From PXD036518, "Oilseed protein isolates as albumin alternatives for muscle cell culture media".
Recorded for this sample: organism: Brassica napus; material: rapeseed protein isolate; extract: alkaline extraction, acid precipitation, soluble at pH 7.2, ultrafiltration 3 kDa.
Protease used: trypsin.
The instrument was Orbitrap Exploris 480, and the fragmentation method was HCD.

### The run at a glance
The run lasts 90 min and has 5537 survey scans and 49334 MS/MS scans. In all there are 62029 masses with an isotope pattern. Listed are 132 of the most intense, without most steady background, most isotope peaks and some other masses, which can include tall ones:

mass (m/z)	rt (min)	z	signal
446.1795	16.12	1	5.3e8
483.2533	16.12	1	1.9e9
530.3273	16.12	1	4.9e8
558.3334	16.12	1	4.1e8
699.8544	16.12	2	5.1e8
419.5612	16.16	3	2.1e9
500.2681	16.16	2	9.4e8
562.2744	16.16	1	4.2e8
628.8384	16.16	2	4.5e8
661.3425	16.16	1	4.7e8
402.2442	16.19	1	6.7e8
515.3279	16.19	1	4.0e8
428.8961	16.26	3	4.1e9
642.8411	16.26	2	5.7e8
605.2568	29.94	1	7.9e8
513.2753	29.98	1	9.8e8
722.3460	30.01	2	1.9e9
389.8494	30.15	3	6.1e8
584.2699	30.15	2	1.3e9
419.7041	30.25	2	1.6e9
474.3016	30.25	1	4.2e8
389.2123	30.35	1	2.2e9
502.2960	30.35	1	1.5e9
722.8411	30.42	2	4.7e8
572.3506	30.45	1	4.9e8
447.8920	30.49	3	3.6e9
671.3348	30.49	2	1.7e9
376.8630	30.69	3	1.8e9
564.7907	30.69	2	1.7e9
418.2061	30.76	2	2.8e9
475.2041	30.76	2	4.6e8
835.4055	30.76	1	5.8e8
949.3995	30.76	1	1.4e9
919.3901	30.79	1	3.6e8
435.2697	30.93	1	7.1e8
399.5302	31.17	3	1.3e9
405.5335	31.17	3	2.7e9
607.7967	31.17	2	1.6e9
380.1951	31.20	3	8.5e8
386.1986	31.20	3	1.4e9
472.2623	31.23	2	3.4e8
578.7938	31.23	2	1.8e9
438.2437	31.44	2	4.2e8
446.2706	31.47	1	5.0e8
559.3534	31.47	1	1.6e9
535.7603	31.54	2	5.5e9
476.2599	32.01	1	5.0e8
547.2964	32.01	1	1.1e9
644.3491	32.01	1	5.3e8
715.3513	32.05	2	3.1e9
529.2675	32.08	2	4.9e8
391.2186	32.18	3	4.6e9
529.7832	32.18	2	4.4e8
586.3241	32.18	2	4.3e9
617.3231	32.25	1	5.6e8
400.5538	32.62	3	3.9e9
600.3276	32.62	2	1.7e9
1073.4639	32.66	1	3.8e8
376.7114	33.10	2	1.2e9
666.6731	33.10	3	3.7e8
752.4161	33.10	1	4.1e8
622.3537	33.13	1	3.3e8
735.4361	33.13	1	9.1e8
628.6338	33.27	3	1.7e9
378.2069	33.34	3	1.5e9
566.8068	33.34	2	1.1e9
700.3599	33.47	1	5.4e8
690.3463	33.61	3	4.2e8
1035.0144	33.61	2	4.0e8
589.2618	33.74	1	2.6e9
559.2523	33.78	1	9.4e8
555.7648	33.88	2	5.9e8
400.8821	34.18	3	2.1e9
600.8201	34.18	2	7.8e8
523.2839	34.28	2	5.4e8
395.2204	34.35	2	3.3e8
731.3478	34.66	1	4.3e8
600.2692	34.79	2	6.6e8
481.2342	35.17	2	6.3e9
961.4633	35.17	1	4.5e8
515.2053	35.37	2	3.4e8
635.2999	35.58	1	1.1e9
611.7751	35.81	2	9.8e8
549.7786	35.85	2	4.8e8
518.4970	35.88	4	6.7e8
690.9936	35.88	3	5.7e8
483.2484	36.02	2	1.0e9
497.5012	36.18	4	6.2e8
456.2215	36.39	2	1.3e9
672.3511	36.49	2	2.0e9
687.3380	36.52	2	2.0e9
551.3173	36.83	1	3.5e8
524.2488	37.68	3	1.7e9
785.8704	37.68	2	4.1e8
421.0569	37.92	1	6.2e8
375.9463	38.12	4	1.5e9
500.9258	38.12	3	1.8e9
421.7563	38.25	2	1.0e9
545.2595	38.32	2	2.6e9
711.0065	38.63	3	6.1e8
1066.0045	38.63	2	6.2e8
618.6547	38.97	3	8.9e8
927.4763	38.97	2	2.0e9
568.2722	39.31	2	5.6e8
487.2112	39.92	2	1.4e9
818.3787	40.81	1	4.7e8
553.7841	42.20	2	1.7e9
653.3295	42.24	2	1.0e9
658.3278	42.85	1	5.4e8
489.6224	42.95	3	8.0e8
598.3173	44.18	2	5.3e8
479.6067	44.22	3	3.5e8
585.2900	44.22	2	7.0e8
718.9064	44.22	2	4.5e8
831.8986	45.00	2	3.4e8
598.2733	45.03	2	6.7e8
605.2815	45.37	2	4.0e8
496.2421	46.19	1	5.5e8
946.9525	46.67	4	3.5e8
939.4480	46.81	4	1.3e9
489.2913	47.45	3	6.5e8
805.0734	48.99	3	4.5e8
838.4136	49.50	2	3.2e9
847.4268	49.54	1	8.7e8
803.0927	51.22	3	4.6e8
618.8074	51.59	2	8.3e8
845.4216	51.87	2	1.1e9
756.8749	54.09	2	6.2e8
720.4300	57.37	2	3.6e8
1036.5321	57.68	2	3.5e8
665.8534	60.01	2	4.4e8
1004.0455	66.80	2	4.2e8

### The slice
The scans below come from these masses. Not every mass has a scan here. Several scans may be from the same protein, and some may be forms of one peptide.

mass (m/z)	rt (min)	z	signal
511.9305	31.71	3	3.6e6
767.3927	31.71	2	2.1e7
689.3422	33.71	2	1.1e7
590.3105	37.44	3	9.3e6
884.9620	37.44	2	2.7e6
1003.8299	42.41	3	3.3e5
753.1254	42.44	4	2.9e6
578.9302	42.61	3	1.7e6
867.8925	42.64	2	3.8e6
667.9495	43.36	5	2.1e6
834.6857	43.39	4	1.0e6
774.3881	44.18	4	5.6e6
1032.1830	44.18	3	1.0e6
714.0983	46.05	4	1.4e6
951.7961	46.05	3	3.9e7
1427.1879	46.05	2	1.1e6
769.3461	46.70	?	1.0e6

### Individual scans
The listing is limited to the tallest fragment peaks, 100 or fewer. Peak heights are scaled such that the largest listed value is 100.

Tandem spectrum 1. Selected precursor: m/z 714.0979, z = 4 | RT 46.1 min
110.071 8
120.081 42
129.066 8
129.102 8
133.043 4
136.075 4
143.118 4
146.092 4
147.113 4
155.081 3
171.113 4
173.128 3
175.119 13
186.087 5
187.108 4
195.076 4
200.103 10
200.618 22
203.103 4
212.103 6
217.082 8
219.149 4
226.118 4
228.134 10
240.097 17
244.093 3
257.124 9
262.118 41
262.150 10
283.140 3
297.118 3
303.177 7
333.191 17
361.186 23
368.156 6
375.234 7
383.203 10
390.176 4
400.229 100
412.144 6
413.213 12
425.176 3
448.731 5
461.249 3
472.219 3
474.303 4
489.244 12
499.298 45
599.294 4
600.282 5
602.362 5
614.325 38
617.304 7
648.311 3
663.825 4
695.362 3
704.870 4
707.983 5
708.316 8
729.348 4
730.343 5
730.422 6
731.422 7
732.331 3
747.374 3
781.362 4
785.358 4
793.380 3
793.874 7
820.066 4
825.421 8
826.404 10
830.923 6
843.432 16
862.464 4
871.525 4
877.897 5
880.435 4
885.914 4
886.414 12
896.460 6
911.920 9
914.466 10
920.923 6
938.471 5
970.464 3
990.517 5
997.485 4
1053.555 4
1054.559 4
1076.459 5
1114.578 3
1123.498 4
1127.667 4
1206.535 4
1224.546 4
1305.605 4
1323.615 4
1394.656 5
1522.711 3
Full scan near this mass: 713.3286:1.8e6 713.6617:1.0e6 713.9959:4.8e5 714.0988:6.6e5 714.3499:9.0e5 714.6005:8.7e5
Fragment matches: [(175.12, "y1 +R"), (303.18, "y3 +GA"), (400.23, "y4 +P"), (200.62, "y4 2+"), (499.30, "y5 +V"), (614.33, "y6 +D"), (843.43, "y8 +QT"), (914.47, "y9 +A"), (1114.58, "y11 +TV"), (262.12, "b3 +GGF"), (361.19, "b4 +V"), (489.24, "b5 +Q"), (617.30, "b6 +Q"), (1076.46, "b11"), (920.92, "b19 2+"), (970.46, "b20 2+ +V"), (383.20, "y4-NH3"), (825.42, "y8-H2O"), (826.40, "y8-NH3"), (413.21, "y8-H2O 2+"), (896.46, "y9-H2O"), (448.73, "y9-H2O 2+"), (695.36, "y14-H2O 2+"), (830.92, "y17-H2O 2+"), (472.22, "b5-NH3"), (599.29, "b6-H2O"), (600.28, "b6-NH3"), (911.92, "b19-H2O 2+"), (333.19, "a4"), (461.25, "a5"), (129.07, "GA internal"), (143.12, "VA-CO internal"), (155.08, "PG internal"), (171.11, "VA internal"), (186.09, "QG internal"), (200.10, "AQ internal"), (217.08, "TD internal"), (226.12, "PGA internal"), (228.13, "VQ internal"), (244.09, "GDA internal"), (257.12, "QQ internal"), (110.07, "H immonium"), (120.08, "F immonium")]
Ranking:
- GGFVQQGDATDVAAEHGVTVAQTDVPGAR	0.99
From: SMP domain-containing protein (HID58_018929, A0ABQ8DBS2)

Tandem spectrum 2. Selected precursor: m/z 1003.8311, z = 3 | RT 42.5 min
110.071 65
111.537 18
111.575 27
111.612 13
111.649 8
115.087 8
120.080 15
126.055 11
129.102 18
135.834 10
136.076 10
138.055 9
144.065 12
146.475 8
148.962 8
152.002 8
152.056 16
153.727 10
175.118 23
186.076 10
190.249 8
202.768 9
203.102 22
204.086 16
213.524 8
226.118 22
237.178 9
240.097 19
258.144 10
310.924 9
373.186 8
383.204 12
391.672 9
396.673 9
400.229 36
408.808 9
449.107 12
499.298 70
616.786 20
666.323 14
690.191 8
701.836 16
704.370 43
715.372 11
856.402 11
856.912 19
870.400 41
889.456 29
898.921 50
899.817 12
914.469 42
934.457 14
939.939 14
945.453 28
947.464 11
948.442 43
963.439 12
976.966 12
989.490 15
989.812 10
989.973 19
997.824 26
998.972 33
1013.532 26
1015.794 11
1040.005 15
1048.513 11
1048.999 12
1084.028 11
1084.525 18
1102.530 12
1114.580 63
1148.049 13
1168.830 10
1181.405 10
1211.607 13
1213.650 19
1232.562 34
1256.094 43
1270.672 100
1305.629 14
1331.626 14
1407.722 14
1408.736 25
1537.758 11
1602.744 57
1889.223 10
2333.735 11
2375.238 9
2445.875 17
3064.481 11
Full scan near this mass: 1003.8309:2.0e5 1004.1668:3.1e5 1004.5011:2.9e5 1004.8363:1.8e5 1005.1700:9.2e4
Relative to scan 1, the neutral mass is about 156.11 Da heavier. The peaks in common include scan 1's y1, y4, y5, y9 and y11. Moved by the same mass, divided by the ion's charge: that scan's b11 to 1232.56 (b12 here), b19 2+ to 998.97 (b20 2+ here), b20 2+ to 1048.51 (b21 2+ here).
Fragment matches: [(175.12, "y1 +R"), (400.23, "y4 +PGA"), (499.30, "y5 +V"), (715.37, "y7 +TD"), (914.47, "y9 +AQ"), (1013.53, "y10 +V"), (1114.58, "y11 +T"), (1213.65, "y12 +V"), (1270.67, "y13 +G"), (1407.72, "y14 +H"), (704.37, "y14 2+"), (889.46, "y18 2+"), (945.45, "b9"), (1232.56, "b12 +ATD"), (616.79, "b12 2+"), (1331.63, "b13 +V"), (666.32, "b13 2+"), (701.84, "b14 2+ +A"), (1602.74, "b16 +AE"), (870.40, "b17 2+ +H"), (898.92, "b18 2+ +G"), (948.44, "b19 2+ +V"), (998.97, "b20 2+ +T"), (1048.51, "b21 2+ +V"), (1084.03, "b22 2+ +A"), (1148.05, "b23 2+ +Q"), (1256.09, "b25 2+ +TD"), (1305.63, "b26 2+ +V"), (383.20, "y4-NH3"), (939.94, "b19-NH3 2+"), (989.97, "b20-H2O 2+"), (1040.01, "b21-NH3 2+"), (997.82, "precursor-H2O 3+"), (226.12, "PGA internal"), (258.14, "GVT internal"), (110.07, "H immonium"), (120.08, "F immonium"), (1084.53, "b22 2+ 13C")]
Ranking:
- RGGFVQQGDATDVAAEHGVTVAQTDVPGAR	0.99
From: SMP domain-containing protein (HID58_018929, A0ABQ8DBS2)

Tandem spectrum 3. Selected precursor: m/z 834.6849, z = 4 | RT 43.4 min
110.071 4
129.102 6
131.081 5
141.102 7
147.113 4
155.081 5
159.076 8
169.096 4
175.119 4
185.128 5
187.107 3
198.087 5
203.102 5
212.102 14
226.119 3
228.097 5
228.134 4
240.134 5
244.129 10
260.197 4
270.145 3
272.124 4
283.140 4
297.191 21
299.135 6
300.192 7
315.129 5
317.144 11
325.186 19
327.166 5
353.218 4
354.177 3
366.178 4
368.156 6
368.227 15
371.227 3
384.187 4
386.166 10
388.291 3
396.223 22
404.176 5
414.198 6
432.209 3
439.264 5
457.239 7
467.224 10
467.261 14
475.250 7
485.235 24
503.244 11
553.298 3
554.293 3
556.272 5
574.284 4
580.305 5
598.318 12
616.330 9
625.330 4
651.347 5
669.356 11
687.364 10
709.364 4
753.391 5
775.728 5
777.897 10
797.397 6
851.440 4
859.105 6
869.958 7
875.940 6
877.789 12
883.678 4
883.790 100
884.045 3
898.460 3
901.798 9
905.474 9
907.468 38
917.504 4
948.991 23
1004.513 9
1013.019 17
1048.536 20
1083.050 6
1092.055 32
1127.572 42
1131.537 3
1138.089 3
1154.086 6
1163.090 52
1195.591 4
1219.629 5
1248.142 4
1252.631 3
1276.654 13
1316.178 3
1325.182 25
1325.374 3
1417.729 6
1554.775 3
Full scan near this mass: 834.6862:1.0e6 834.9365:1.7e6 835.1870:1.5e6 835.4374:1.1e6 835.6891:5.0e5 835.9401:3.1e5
Fragment matches: [(147.11, "y1 +K"), (260.20, "y2 +I"), (388.29, "y3 +K"), (917.50, "y7"), (1417.73, "y12"), (709.36, "y12 2+"), (1554.78, "y13 +H"), (777.90, "y13 2+"), (869.96, "y15 2+ +AI"), (580.31, "y15 3+"), (905.47, "y16 2+ +A"), (948.99, "y17 2+ +S"), (1013.02, "y18 2+ +Q"), (1048.54, "y19 2+ +A"), (1092.06, "y20 2+ +S"), (1127.57, "y21 2+ +A"), (1163.09, "y22 2+ +A"), (775.73, "y22 3+"), (1219.63, "y23 2+ +I"), (1248.14, "y24 2+ +G"), (1276.65, "y25 2+ +G"), (851.44, "y25 3+"), (1325.18, "y26 2+ +P"), (883.79, "y26 3+"), (907.47, "y27 3+ +A"), (159.08, "b2 +AS"), (317.14, "b4 +GT"), (404.18, "b5 +S"), (503.24, "b6 +V"), (616.33, "b7 +I"), (687.36, "b8 +A"), (898.46, "b11 +PGG"), (859.11, "b28 3+"), (129.10, "y1-H2O"), (1004.51, "y18-NH3 2+"), (1083.05, "y20-H2O 2+"), (1154.09, "y22-H2O 2+"), (1316.18, "y26-H2O 2+"), (198.09, "b3-H2O"), (299.14, "b4-H2O"), (386.17, "b5-H2O"), (485.24, "b6-H2O"), (598.32, "b7-H2O"), (669.36, "b8-H2O"), (131.08, "a2"), (475.25, "a6"), (141.10, "AP-CO internal"), (155.08, "PG internal"), (169.10, "AP internal"), (185.13, "IA internal"), (187.11, "SV internal"), (212.10, "PGG internal"), (226.12, "APG internal"), (228.13, "GGI internal"), (283.14, "APGG internal"), (300.19, "SVI internal"), (325.19, "PGGI internal"), (353.22, "EKI-H2O internal"), (371.23, "EKI internal"), (396.22, "PGGIA internal"), (467.26, "PGGIAA internal"), (110.07, "H immonium")]
Ranking:
- ASGTSVIAPGGIAASAQSAAIHNATVDRDEEKIK	0.99
From: SMP domain-containing protein (HID58_018929, A0ABQ8DBS2)

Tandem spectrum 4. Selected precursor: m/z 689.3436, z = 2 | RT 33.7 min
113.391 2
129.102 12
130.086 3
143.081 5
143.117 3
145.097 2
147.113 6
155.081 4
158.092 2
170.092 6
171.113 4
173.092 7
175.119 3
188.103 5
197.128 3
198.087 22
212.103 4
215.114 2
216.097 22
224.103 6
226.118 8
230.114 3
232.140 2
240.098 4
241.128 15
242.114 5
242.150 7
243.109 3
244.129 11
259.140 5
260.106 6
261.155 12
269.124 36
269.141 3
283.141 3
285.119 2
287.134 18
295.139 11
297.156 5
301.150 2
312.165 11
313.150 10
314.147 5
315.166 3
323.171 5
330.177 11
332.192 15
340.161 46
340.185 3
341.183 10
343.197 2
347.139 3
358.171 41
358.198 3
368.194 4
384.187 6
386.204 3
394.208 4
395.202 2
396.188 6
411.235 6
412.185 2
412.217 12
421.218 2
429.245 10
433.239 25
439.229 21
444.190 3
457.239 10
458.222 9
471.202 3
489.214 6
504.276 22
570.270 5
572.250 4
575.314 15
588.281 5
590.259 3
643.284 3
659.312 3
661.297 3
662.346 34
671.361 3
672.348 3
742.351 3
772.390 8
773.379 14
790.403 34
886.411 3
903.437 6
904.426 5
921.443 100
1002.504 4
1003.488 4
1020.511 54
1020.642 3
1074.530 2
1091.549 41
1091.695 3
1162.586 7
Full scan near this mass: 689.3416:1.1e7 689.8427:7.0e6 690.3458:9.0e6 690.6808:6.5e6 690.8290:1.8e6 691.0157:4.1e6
Fragment matches: [(147.11, "y1 +K"), (261.16, "y2 +N"), (332.19, "y3 +A"), (433.24, "y4 +T"), (504.28, "y5 +A"), (575.31, "y6 +A"), (662.35, "y7 +S"), (790.40, "y8 +Q"), (921.44, "y9 +M"), (1020.51, "y10 +V"), (1091.55, "y11 +A"), (1162.59, "y12 +A"), (216.10, "b3 +GGT"), (287.13, "b4 +A"), (358.17, "b5 +A"), (457.24, "b6 +V"), (588.28, "b7 +M"), (129.10, "y1-H2O"), (130.09, "y1-NH3"), (244.13, "y2-NH3"), (315.17, "y3-NH3"), (772.39, "y8-H2O"), (773.38, "y8-NH3"), (903.44, "y9-H2O"), (1002.50, "y10-H2O"), (1003.49, "y10-NH3"), (1074.53, "y11-NH3"), (198.09, "b3-H2O"), (269.12, "b4-H2O"), (340.16, "b5-H2O"), (439.23, "b6-H2O"), (570.27, "b7-H2O"), (188.10, "a3"), (259.14, "a4"), (330.18, "a5"), (429.25, "a6"), (143.08, "AA internal"), (143.12, "AV-CO internal"), (145.10, "TA-CO internal"), (155.08, "TA-H2O internal"), (171.11, "AV internal"), (173.09, "TA internal"), (212.10, "GTA-H2O internal"), (230.11, "GTA internal"), (242.15, "AAV internal"), (260.11, "MQ internal"), (301.15, "GTAA internal"), (343.20, "TAAV internal"), (347.14, "MQS internal")]
Ranking:
- GGTAAVMQSAATANK	0.99
From: SMP domain-containing protein (HID58_018929, A0ABQ8DBS2)

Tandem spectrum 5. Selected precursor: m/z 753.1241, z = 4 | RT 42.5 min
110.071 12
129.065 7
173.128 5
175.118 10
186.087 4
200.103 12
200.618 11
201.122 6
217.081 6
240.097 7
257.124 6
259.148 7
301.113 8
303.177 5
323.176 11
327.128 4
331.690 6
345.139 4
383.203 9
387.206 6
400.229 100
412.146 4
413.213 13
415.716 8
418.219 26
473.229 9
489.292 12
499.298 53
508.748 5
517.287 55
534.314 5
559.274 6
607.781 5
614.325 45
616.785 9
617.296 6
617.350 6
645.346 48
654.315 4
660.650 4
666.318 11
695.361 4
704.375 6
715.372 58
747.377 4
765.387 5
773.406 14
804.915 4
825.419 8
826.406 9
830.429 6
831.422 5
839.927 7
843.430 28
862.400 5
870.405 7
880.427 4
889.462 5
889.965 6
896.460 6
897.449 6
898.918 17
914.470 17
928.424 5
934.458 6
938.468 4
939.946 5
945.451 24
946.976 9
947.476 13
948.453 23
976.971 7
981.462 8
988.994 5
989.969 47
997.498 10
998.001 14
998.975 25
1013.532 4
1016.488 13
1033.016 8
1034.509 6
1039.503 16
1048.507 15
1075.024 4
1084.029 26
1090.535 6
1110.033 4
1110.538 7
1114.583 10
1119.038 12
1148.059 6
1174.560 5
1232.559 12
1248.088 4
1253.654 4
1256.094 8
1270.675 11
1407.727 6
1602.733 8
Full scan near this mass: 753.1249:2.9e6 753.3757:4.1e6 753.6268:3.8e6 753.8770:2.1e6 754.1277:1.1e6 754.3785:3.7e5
The same neutral mass as scan 2, in a different charge state and at about the same time. Shared peaks include scan 2's y7, y9, y10, y11, y13, y14, y14 2+ and y18 2+.
Fragment matches: [(175.12, "y1 +R"), (303.18, "y3 +GA"), (400.23, "y4 +P"), (200.62, "y4 2+"), (499.30, "y5 +V"), (614.33, "y6 +D"), (715.37, "y7 +T"), (843.43, "y8 +Q"), (914.47, "y9 +A"), (1013.53, "y10 +V"), (1114.58, "y11 +T"), (1270.68, "y13 +GV"), (1407.73, "y14 +H"), (704.38, "y14 2+"), (839.93, "y17 2+ +AAE"), (889.46, "y18 2+ +V"), (946.98, "y19 2+ +D"), (997.50, "y20 2+ +T"), (1033.02, "y21 2+ +A"), (1090.54, "y22 2+ +D"), (1119.04, "y23 2+ +G"), (418.22, "b4"), (517.29, "b5 +V"), (259.15, "b5 2+"), (645.35, "b6 +Q"), (323.18, "b6 2+"), (773.41, "b7 +Q"), (387.21, "b7 2+"), (830.43, "b8 +G"), (415.72, "b8 2+"), (945.45, "b9 +D"), (473.23, "b9 2+"), (1016.49, "b10 +A"), (508.75, "b10 2+"), (559.27, "b11 2+ +T"), (1232.56, "b12 +D"), (616.79, "b12 2+"), (666.32, "b13 2+ +V"), (1602.73, "b16 +AAE"), (870.41, "b17 2+ +H"), (898.92, "b18 2+ +G"), (948.45, "b19 2+ +V"), (998.98, "b20 2+ +T"), (1048.51, "b21 2+ +V"), (1084.03, "b22 2+ +A"), (1148.06, "b23 2+ +Q"), (1256.09, "b25 2+ +TD"), (383.20, "y4-NH3"), (825.42, "y8-H2O"), (826.41, "y8-NH3"), (413.21, "y8-H2O 2+"), (896.46, "y9-H2O"), (897.45, "y9-NH3"), (1253.65, "y13-NH3"), (695.36, "y14-H2O 2+"), (831.42, "y17-NH3 2+"), (938.47, "y19-NH3 2+"), (988.99, "y20-NH3 2+"), (1110.03, "y23-H2O 2+"), (1174.56, "y24-NH3 2+"), (928.42, "b9-NH3"), (607.78, "b12-H2O 2+"), (939.95, "b19-NH3 2+"), (989.97, "b20-H2O 2+"), (1039.50, "b21-H2O 2+"), (1075.02, "b22-H2O 2+"), (489.29, "a5"), (617.35, "a6"), (129.07, "GA internal"), (173.13, "VT-CO internal"), (186.09, "QG internal"), (200.10, "AQ internal"), (201.12, "VT internal"), (217.08, "TD internal"), (257.12, "QQ internal"), (301.11, "QGD internal"), (327.13, "QTD-H2O internal"), (345.14, "QTD internal"), (110.07, "H immonium"), (889.97, "y18 2+ 13C"), (947.48, "y19 2+ 13C"), (998.00, "y20 2+ 13C"), (1110.54, "y23-H2O 2+ 13C")]
Ranking:
- RGGFVQQGDATDVAAEHGVTVAQTDVPGAR	0.99
From: SMP domain-containing protein (HID58_018929, A0ABQ8DBS2)

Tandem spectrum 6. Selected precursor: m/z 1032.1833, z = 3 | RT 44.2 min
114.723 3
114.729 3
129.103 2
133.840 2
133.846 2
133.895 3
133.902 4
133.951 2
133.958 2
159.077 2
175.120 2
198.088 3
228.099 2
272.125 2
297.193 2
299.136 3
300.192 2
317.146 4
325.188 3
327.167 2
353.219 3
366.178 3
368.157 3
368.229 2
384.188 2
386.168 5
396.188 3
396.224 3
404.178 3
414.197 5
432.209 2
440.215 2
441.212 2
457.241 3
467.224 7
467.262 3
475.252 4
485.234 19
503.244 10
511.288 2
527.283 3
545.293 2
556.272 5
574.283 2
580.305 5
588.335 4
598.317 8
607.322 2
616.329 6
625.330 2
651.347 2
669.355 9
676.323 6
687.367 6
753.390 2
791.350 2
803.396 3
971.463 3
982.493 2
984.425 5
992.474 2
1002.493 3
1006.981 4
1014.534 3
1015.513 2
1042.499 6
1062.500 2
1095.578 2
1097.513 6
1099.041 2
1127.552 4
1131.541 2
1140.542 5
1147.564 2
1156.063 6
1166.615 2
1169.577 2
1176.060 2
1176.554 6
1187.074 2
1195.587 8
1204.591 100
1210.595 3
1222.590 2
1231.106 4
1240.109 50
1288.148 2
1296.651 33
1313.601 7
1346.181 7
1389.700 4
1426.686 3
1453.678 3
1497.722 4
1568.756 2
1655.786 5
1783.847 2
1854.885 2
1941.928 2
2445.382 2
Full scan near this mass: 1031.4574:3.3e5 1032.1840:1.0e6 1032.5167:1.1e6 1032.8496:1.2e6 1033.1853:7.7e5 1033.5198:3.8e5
Relative to scan 3, this peptide measures about 241.18 Da lighter. Recurring here: that scan's b2, b4, b5, b6, b7 and b8. Moved by the same mass, divided by the ion's charge: scan 3's y7 to 676.32 (y5 here), y12 to 1176.55 (y10 here), y13 to 1313.60 (y11 here), y20 2+ to 971.46 (y18 2+ here), y21 2+ to 1006.98 (y19 2+ here).
Fragment matches: [(676.32, "y5"), (791.35, "y6 +D"), (1062.50, "y9 +ATV"), (1176.55, "y10 +N"), (1313.60, "y11 +H"), (1426.69, "y12 +I"), (1497.72, "y13 +A"), (1568.76, "y14 +A"), (1655.79, "y15 +S"), (1783.85, "y16 +Q"), (1854.89, "y17 +A"), (1941.93, "y18 +S"), (971.46, "y18 2+"), (1006.98, "y19 2+ +A"), (1042.50, "y20 2+ +A"), (1099.04, "y21 2+ +I"), (1127.55, "y22 2+ +G"), (1156.06, "y23 2+ +G"), (1204.59, "y24 2+ +P"), (1240.11, "y25 2+ +A"), (1296.65, "y26 2+ +I"), (1346.18, "y27 2+ +V"), (1389.70, "y28 2+ +S"), (159.08, "b2 +AS"), (317.15, "b4 +GT"), (404.18, "b5 +S"), (503.24, "b6 +V"), (616.33, "b7 +I"), (687.37, "b8 +A"), (1288.15, "b28 2+"), (129.10, "y1-H2O"), (1195.59, "y24-H2O 2+"), (1231.11, "y25-H2O 2+"), (198.09, "b3-H2O"), (299.14, "b4-H2O"), (386.17, "b5-H2O"), (485.23, "b6-H2O"), (598.32, "b7-H2O"), (669.36, "b8-H2O"), (475.25, "a6"), (588.34, "a7"), (300.19, "SVI internal"), (325.19, "PGGI internal"), (396.22, "PGGIA internal"), (467.26, "PGGIAA internal")]
Ranking:
- ASGTSVIAPGGIAASAQSAAIHNATVDRDEEK	0.99
From: SMP domain-containing protein (HID58_018929, A0ABQ8DBS2)

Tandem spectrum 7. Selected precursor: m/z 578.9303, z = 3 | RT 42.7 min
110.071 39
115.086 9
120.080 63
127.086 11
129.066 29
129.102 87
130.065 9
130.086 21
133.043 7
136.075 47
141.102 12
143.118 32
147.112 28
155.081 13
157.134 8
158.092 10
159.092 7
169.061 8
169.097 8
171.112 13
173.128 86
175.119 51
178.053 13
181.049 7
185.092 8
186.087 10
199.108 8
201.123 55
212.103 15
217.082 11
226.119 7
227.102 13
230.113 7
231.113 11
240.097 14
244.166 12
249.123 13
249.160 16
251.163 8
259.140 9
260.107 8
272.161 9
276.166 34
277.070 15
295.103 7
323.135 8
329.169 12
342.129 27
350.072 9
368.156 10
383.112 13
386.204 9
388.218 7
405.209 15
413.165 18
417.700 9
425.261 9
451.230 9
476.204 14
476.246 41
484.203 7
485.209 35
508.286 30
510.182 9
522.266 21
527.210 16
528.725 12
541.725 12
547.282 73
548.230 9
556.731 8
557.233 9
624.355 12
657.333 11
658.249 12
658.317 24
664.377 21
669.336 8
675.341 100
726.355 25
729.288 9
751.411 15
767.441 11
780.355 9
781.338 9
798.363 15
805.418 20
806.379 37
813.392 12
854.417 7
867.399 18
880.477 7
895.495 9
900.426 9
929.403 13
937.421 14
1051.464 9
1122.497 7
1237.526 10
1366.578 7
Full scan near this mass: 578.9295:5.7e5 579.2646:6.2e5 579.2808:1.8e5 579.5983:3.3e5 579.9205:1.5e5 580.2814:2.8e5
Fragment matches: [(175.12, "y1 +R"), (276.17, "y2 +T"), (405.21, "y3 +E"), (476.25, "y4 +A"), (547.28, "y5 +A"), (675.34, "y6 +Q"), (806.38, "y7 +M"), (937.42, "y8 +M"), (1051.46, "y9 +N"), (1122.50, "y10 +A"), (1237.53, "y11 +D"), (1366.58, "y12 +E"), (201.12, "b2 +TV"), (272.16, "b3 +A"), (798.36, "b8"), (929.40, "b9 +M"), (158.09, "y1-NH3"), (259.14, "y2-NH3"), (230.11, "y4-NH3 2+"), (657.33, "y6-H2O"), (658.32, "y6-NH3"), (329.17, "y6-H2O 2+"), (780.36, "b8-H2O"), (781.34, "b8-NH3"), (173.13, "a2"), (244.17, "a3"), (342.13, "PED internal"), (413.17, "APED internal"), (527.21, "PEDAN internal"), (658.25, "PEDANM internal")]
Ranking:
- TVAPEDANMMQAAETR	0.99
From: SMP domain-containing protein (HID58_018929, A0ABQ8DBS2)

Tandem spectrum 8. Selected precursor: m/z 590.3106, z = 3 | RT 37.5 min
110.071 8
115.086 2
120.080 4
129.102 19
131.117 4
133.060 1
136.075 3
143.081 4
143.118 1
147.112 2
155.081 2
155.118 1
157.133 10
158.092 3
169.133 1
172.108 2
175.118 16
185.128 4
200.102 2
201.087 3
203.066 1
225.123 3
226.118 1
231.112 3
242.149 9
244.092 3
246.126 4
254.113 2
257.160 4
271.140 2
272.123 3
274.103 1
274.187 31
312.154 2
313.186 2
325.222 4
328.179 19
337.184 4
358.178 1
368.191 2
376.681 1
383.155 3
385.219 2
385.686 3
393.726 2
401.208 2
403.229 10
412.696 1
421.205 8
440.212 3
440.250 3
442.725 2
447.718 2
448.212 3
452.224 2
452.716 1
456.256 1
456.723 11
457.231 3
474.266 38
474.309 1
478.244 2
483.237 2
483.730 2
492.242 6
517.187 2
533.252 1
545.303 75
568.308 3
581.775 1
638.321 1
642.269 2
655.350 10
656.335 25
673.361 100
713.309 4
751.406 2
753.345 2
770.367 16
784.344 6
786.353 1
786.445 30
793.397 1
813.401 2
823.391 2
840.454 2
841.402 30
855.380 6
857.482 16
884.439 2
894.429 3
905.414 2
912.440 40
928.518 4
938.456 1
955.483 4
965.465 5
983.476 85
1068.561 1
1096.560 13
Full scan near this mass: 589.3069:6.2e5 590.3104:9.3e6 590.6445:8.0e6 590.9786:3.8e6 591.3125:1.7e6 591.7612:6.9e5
Fragment matches: [(175.12, "y1 +R"), (274.19, "y2 +V"), (403.23, "y3 +E"), (474.27, "y4 +A"), (545.30, "y5 +A"), (673.36, "y6 +Q"), (337.18, "y6 2+"), (786.45, "y7 +I"), (393.73, "y7 2+"), (857.48, "y8 +A"), (928.52, "y9 +A"), (325.22, "b3 +KPV"), (440.25, "b4 +D"), (568.31, "b5 +Q"), (770.37, "b7 +SD"), (385.69, "b7 2+"), (841.40, "b8 +A"), (421.21, "b8 2+"), (912.44, "b9 +A"), (456.72, "b9 2+"), (983.48, "b10 +A"), (492.24, "b10 2+"), (1096.56, "b11 +I"), (158.09, "y1-NH3"), (257.16, "y2-NH3"), (385.22, "y3-H2O"), (456.26, "y4-H2O"), (656.34, "y6-NH3"), (840.45, "y8-NH3"), (753.35, "b7-NH3"), (376.68, "b7-H2O 2+"), (823.39, "b8-H2O"), (412.70, "b8-NH3 2+"), (894.43, "b9-H2O"), (447.72, "b9-H2O 2+"), (448.21, "b9-NH3 2+"), (965.47, "b10-H2O"), (483.24, "b10-H2O 2+"), (483.73, "b10-NH3 2+"), (884.44, "a9"), (955.48, "a10"), (1068.56, "a11"), (115.09, "AA-CO internal"), (143.08, "AA internal"), (157.13, "AI-CO internal"), (172.11, "QA-CO internal"), (185.13, "AI internal"), (200.10, "QA internal"), (201.09, "AE internal"), (203.07, "SD internal"), (242.15, "IQ internal"), (244.09, "DQ internal"), (254.11, "AAE-H2O internal"), (271.14, "QAA internal"), (272.12, "AAE internal"), (274.10, "SDA internal"), (312.15, "PVD internal"), (313.19, "AIQ internal"), (440.21, "PVDQ internal"), (642.27, "PVDQSD internal")]
Ranking:
- KPVDQSDAAAIQAAEVR	0.99
From: SMP domain-containing protein (HID58_018929, A0ABQ8DBS2)

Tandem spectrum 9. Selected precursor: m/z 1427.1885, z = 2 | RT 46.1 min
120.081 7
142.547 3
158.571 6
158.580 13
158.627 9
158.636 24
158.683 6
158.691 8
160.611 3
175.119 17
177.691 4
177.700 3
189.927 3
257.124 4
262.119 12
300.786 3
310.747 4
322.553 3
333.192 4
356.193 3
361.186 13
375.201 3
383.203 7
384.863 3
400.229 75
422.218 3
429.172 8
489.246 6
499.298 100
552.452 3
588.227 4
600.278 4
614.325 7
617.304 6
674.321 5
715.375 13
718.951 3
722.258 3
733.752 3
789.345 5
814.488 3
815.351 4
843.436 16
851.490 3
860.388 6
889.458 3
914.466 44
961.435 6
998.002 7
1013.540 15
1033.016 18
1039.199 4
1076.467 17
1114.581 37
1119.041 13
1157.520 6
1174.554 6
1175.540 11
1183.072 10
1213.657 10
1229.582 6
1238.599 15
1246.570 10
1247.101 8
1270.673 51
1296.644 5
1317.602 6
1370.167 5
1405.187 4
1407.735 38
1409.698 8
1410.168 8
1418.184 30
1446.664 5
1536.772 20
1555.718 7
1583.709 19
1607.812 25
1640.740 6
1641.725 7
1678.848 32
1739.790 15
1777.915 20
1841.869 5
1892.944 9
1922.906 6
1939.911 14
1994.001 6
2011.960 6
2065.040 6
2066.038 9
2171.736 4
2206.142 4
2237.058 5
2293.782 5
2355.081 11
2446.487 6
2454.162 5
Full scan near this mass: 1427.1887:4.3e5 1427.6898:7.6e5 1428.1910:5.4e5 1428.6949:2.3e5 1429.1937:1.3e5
Same neutral mass as scan 1, in a different charge state and at about the same time. Shared peaks include scan 1's b11, y1, y4, y5, y6, y8, y9 and y11.
Fragment matches: [(175.12, "y1 +R"), (400.23, "y4 +PGA"), (499.30, "y5 +V"), (614.33, "y6 +D"), (715.38, "y7 +T"), (843.44, "y8 +Q"), (914.47, "y9 +A"), (1013.54, "y10 +V"), (1114.58, "y11 +T"), (1213.66, "y12 +V"), (1270.67, "y13 +G"), (1407.74, "y14 +H"), (1536.77, "y15 +E"), (1607.81, "y16 +A"), (1678.85, "y17 +A"), (1777.92, "y18 +V"), (889.46, "y18 2+"), (1892.94, "y19 +D"), (1994.00, "y20 +T"), (2065.04, "y21 +A"), (1033.02, "y21 2+"), (2237.06, "y23 +GD"), (1119.04, "y23 2+"), (1183.07, "y24 2+ +Q"), (1247.10, "y25 2+ +Q"), (1296.64, "y26 2+ +V"), (1370.17, "y27 2+ +F"), (262.12, "b3 +GGF"), (361.19, "b4 +V"), (489.25, "b5 +Q"), (617.30, "b6 +Q"), (674.32, "b7 +G"), (789.35, "b8 +D"), (860.39, "b9 +A"), (961.44, "b10 +T"), (1076.47, "b11 +D"), (1175.54, "b12 +V"), (1246.57, "b13 +A"), (1317.60, "b14 +A"), (1583.71, "b16 +EH"), (1640.74, "b17 +G"), (1739.79, "b18 +V"), (1939.91, "b20 +TV"), (2355.08, "b24"), (2454.16, "b25 +V"), (383.20, "y4-NH3"), (1174.55, "y24-NH3 2+"), (1238.60, "y25-NH3 2+"), (600.28, "b6-NH3"), (1157.52, "b12-H2O"), (333.19, "a4"), (1555.72, "a16"), (1418.18, "precursor-H2O 2+"), (257.12, "QQ internal"), (356.19, "VQQ internal"), (375.20, "FVQ internal"), (429.17, "QQGD internal"), (120.08, "F immonium"), (2066.04, "y21 13C")]
Ranking:
- GGFVQQGDATDVAAEHGVTVAQTDVPGAR	0.99
From: SMP domain-containing protein (HID58_018929, A0ABQ8DBS2)

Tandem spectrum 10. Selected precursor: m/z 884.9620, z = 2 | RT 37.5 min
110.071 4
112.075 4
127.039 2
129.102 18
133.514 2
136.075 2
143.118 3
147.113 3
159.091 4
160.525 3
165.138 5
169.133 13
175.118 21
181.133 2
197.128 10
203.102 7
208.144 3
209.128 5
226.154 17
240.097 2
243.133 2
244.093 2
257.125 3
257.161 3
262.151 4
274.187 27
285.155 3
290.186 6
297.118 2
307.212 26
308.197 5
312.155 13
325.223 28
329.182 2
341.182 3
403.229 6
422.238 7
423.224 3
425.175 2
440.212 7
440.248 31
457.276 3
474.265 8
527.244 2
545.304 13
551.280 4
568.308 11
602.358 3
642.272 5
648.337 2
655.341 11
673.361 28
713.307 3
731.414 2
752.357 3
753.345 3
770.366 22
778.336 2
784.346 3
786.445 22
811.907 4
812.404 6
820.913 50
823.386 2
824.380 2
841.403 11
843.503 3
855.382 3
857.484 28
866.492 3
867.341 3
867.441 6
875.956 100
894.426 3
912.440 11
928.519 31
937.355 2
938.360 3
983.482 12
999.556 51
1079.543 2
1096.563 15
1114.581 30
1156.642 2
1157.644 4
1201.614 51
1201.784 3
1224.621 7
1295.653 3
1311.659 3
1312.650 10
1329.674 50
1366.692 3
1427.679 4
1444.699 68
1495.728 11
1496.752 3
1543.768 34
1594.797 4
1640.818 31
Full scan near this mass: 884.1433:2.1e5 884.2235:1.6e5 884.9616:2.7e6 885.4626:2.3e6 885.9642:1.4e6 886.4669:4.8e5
The same neutral mass as scan 8, in a different charge state and at about the same time. Shared peaks include scan 8's y2, y3, y4, y5, y6, y7, y8 and y9.
Fragment matches: [(175.12, "y1 +R"), (274.19, "y2 +V"), (403.23, "y3 +E"), (474.27, "y4 +A"), (545.30, "y5 +A"), (673.36, "y6 +Q"), (786.45, "y7 +I"), (857.48, "y8 +A"), (928.52, "y9 +A"), (999.56, "y10 +A"), (1114.58, "y11 +D"), (1201.61, "y12 +S"), (1329.67, "y13 +Q"), (1444.70, "y14 +D"), (1543.77, "y15 +V"), (1640.82, "y16 +P"), (820.91, "y16 2+"), (226.15, "b2 +KP"), (325.22, "b3 +V"), (440.25, "b4 +D"), (568.31, "b5 +Q"), (655.34, "b6 +S"), (770.37, "b7 +D"), (841.40, "b8 +A"), (912.44, "b9 +A"), (983.48, "b10 +A"), (1096.56, "b11 +I"), (1224.62, "b12 +Q"), (1295.65, "b13 +A"), (648.34, "b13 2+"), (1366.69, "b14 +A"), (1495.73, "b15 +E"), (1594.80, "b16 +V"), (257.16, "y2-NH3"), (1311.66, "y13-H2O"), (1312.65, "y13-NH3"), (1427.68, "y14-NH3"), (811.91, "y16-H2O 2+"), (812.40, "y16-NH3 2+"), (208.14, "b2-H2O"), (209.13, "b2-NH3"), (307.21, "b3-H2O"), (308.20, "b3-NH3"), (422.24, "b4-H2O"), (423.22, "b4-NH3"), (551.28, "b5-NH3"), (752.36, "b7-H2O"), (753.35, "b7-NH3"), (823.39, "b8-H2O"), (824.38, "b8-NH3"), (894.43, "b9-H2O"), (1079.54, "b11-NH3"), (875.96, "precursor-H2O 2+"), (169.13, "PV-CO internal"), (197.13, "PV internal"), (244.09, "DQ internal"), (312.16, "PVD internal"), (440.21, "PVDQ internal"), (527.24, "PVDQS internal"), (642.27, "PVDQSD internal")]
Ranking:
- KPVDQSDAAAIQAAEVR	0.99
From: SMP domain-containing protein (HID58_018929, A0ABQ8DBS2)

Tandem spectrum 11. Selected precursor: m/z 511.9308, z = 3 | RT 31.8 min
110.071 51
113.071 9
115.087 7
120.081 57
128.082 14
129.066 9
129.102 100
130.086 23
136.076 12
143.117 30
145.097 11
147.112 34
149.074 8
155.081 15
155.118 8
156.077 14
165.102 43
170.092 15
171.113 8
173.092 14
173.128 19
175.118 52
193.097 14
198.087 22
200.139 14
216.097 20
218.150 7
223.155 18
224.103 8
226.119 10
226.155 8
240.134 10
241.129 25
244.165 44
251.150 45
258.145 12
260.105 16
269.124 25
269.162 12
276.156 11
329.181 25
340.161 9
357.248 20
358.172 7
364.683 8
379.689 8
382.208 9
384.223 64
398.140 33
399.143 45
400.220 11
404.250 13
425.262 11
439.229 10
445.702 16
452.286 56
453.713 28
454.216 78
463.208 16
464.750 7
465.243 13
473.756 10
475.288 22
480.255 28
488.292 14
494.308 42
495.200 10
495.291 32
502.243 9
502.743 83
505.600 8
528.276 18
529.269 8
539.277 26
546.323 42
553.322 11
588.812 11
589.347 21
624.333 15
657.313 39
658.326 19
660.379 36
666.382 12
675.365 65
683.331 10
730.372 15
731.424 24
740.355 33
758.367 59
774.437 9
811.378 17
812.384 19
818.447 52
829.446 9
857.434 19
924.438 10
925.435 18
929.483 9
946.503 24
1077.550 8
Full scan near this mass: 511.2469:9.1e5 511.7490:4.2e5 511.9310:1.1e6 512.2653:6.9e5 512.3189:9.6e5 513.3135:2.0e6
Against scan 4, this peptide measures about 156.10 Da heavier. The peaks in common include that scan's b3 and b5. Shifted by that mass: that scan's y3 to 488.29 (y4 here), y4 to 589.35 (y5 here), y5 to 660.38 (y6 here), y6 to 731.42 (y7 here), y7 to 818.45 (y8 here).
Fragment matches: [(175.12, "y1 +R"), (488.29, "y4 +ANK"), (589.35, "y5 +T"), (660.38, "y6 +A"), (731.42, "y7 +A"), (818.45, "y8 +S"), (946.50, "y9 +Q"), (473.76, "y9 2+"), (1077.55, "y10 +M"), (539.28, "y10 2+"), (588.81, "y11 2+ +V"), (624.33, "y12 2+ +A"), (216.10, "b3 +GGT"), (358.17, "b5 +AA"), (929.48, "y9-NH3"), (464.75, "y9-H2O 2+"), (465.24, "y9-NH3 2+"), (730.37, "y15-NH3 2+"), (198.09, "b3-H2O"), (269.12, "b4-H2O"), (340.16, "b5-H2O"), (439.23, "b6-H2O")]
Ranking:
- GGTAAVMQSAATANKR	0.99
From: SMP domain-containing protein (HID58_018929, A0ABQ8DBS2)

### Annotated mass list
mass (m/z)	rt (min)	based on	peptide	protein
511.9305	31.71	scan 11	GGTAAVMQSAATANKR	SMP domain-containing protein (A0ABQ8DBS2)
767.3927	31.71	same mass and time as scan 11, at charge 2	GGTAAVMQSAATANKR	SMP domain-containing protein (A0ABQ8DBS2)
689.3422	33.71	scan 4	GGTAAVMQSAATANK	SMP domain-containing protein (A0ABQ8DBS2)
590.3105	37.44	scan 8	KPVDQSDAAAIQAAEVR	SMP domain-containing protein (A0ABQ8DBS2)
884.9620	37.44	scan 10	KPVDQSDAAAIQAAEVR	SMP domain-containing protein (A0ABQ8DBS2)
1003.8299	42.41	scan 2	RGGFVQQGDATDVAAEHGVTVAQTDVPGAR	SMP domain-containing protein (A0ABQ8DBS2)
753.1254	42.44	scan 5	RGGFVQQGDATDVAAEHGVTVAQTDVPGAR	SMP domain-containing protein (A0ABQ8DBS2)
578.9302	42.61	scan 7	TVAPEDANMMQAAETR	SMP domain-containing protein (A0ABQ8DBS2)
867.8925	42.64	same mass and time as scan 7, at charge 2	TVAPEDANMMQAAETR	SMP domain-containing protein (A0ABQ8DBS2)
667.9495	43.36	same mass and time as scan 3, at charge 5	ASGTSVIAPGGIAASAQSAAIHNATVDRDEEKIK	SMP domain-containing protein (A0ABQ8DBS2)
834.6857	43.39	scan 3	ASGTSVIAPGGIAASAQSAAIHNATVDRDEEKIK	SMP domain-containing protein (A0ABQ8DBS2)
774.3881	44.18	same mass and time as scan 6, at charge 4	ASGTSVIAPGGIAASAQSAAIHNATVDRDEEK	SMP domain-containing protein (A0ABQ8DBS2)
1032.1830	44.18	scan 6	ASGTSVIAPGGIAASAQSAAIHNATVDRDEEK	SMP domain-containing protein (A0ABQ8DBS2)
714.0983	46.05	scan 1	GGFVQQGDATDVAAEHGVTVAQTDVPGAR	SMP domain-containing protein (A0ABQ8DBS2)
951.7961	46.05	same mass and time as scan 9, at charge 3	GGFVQQGDATDVAAEHGVTVAQTDVPGAR	SMP domain-containing protein (A0ABQ8DBS2)
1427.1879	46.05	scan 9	GGFVQQGDATDVAAEHGVTVAQTDVPGAR	SMP domain-containing protein (A0ABQ8DBS2)
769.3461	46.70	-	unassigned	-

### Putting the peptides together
- Scans 1, 2, 3, 4, 5, 6, 7, 8, 9, 10 and 11: 8 peptides of SMP domain-containing protein (HID58_018929, A0ABQ8DBS2). These scans cover residues 30-45, 53-97 and 152-202 of its 262 residues.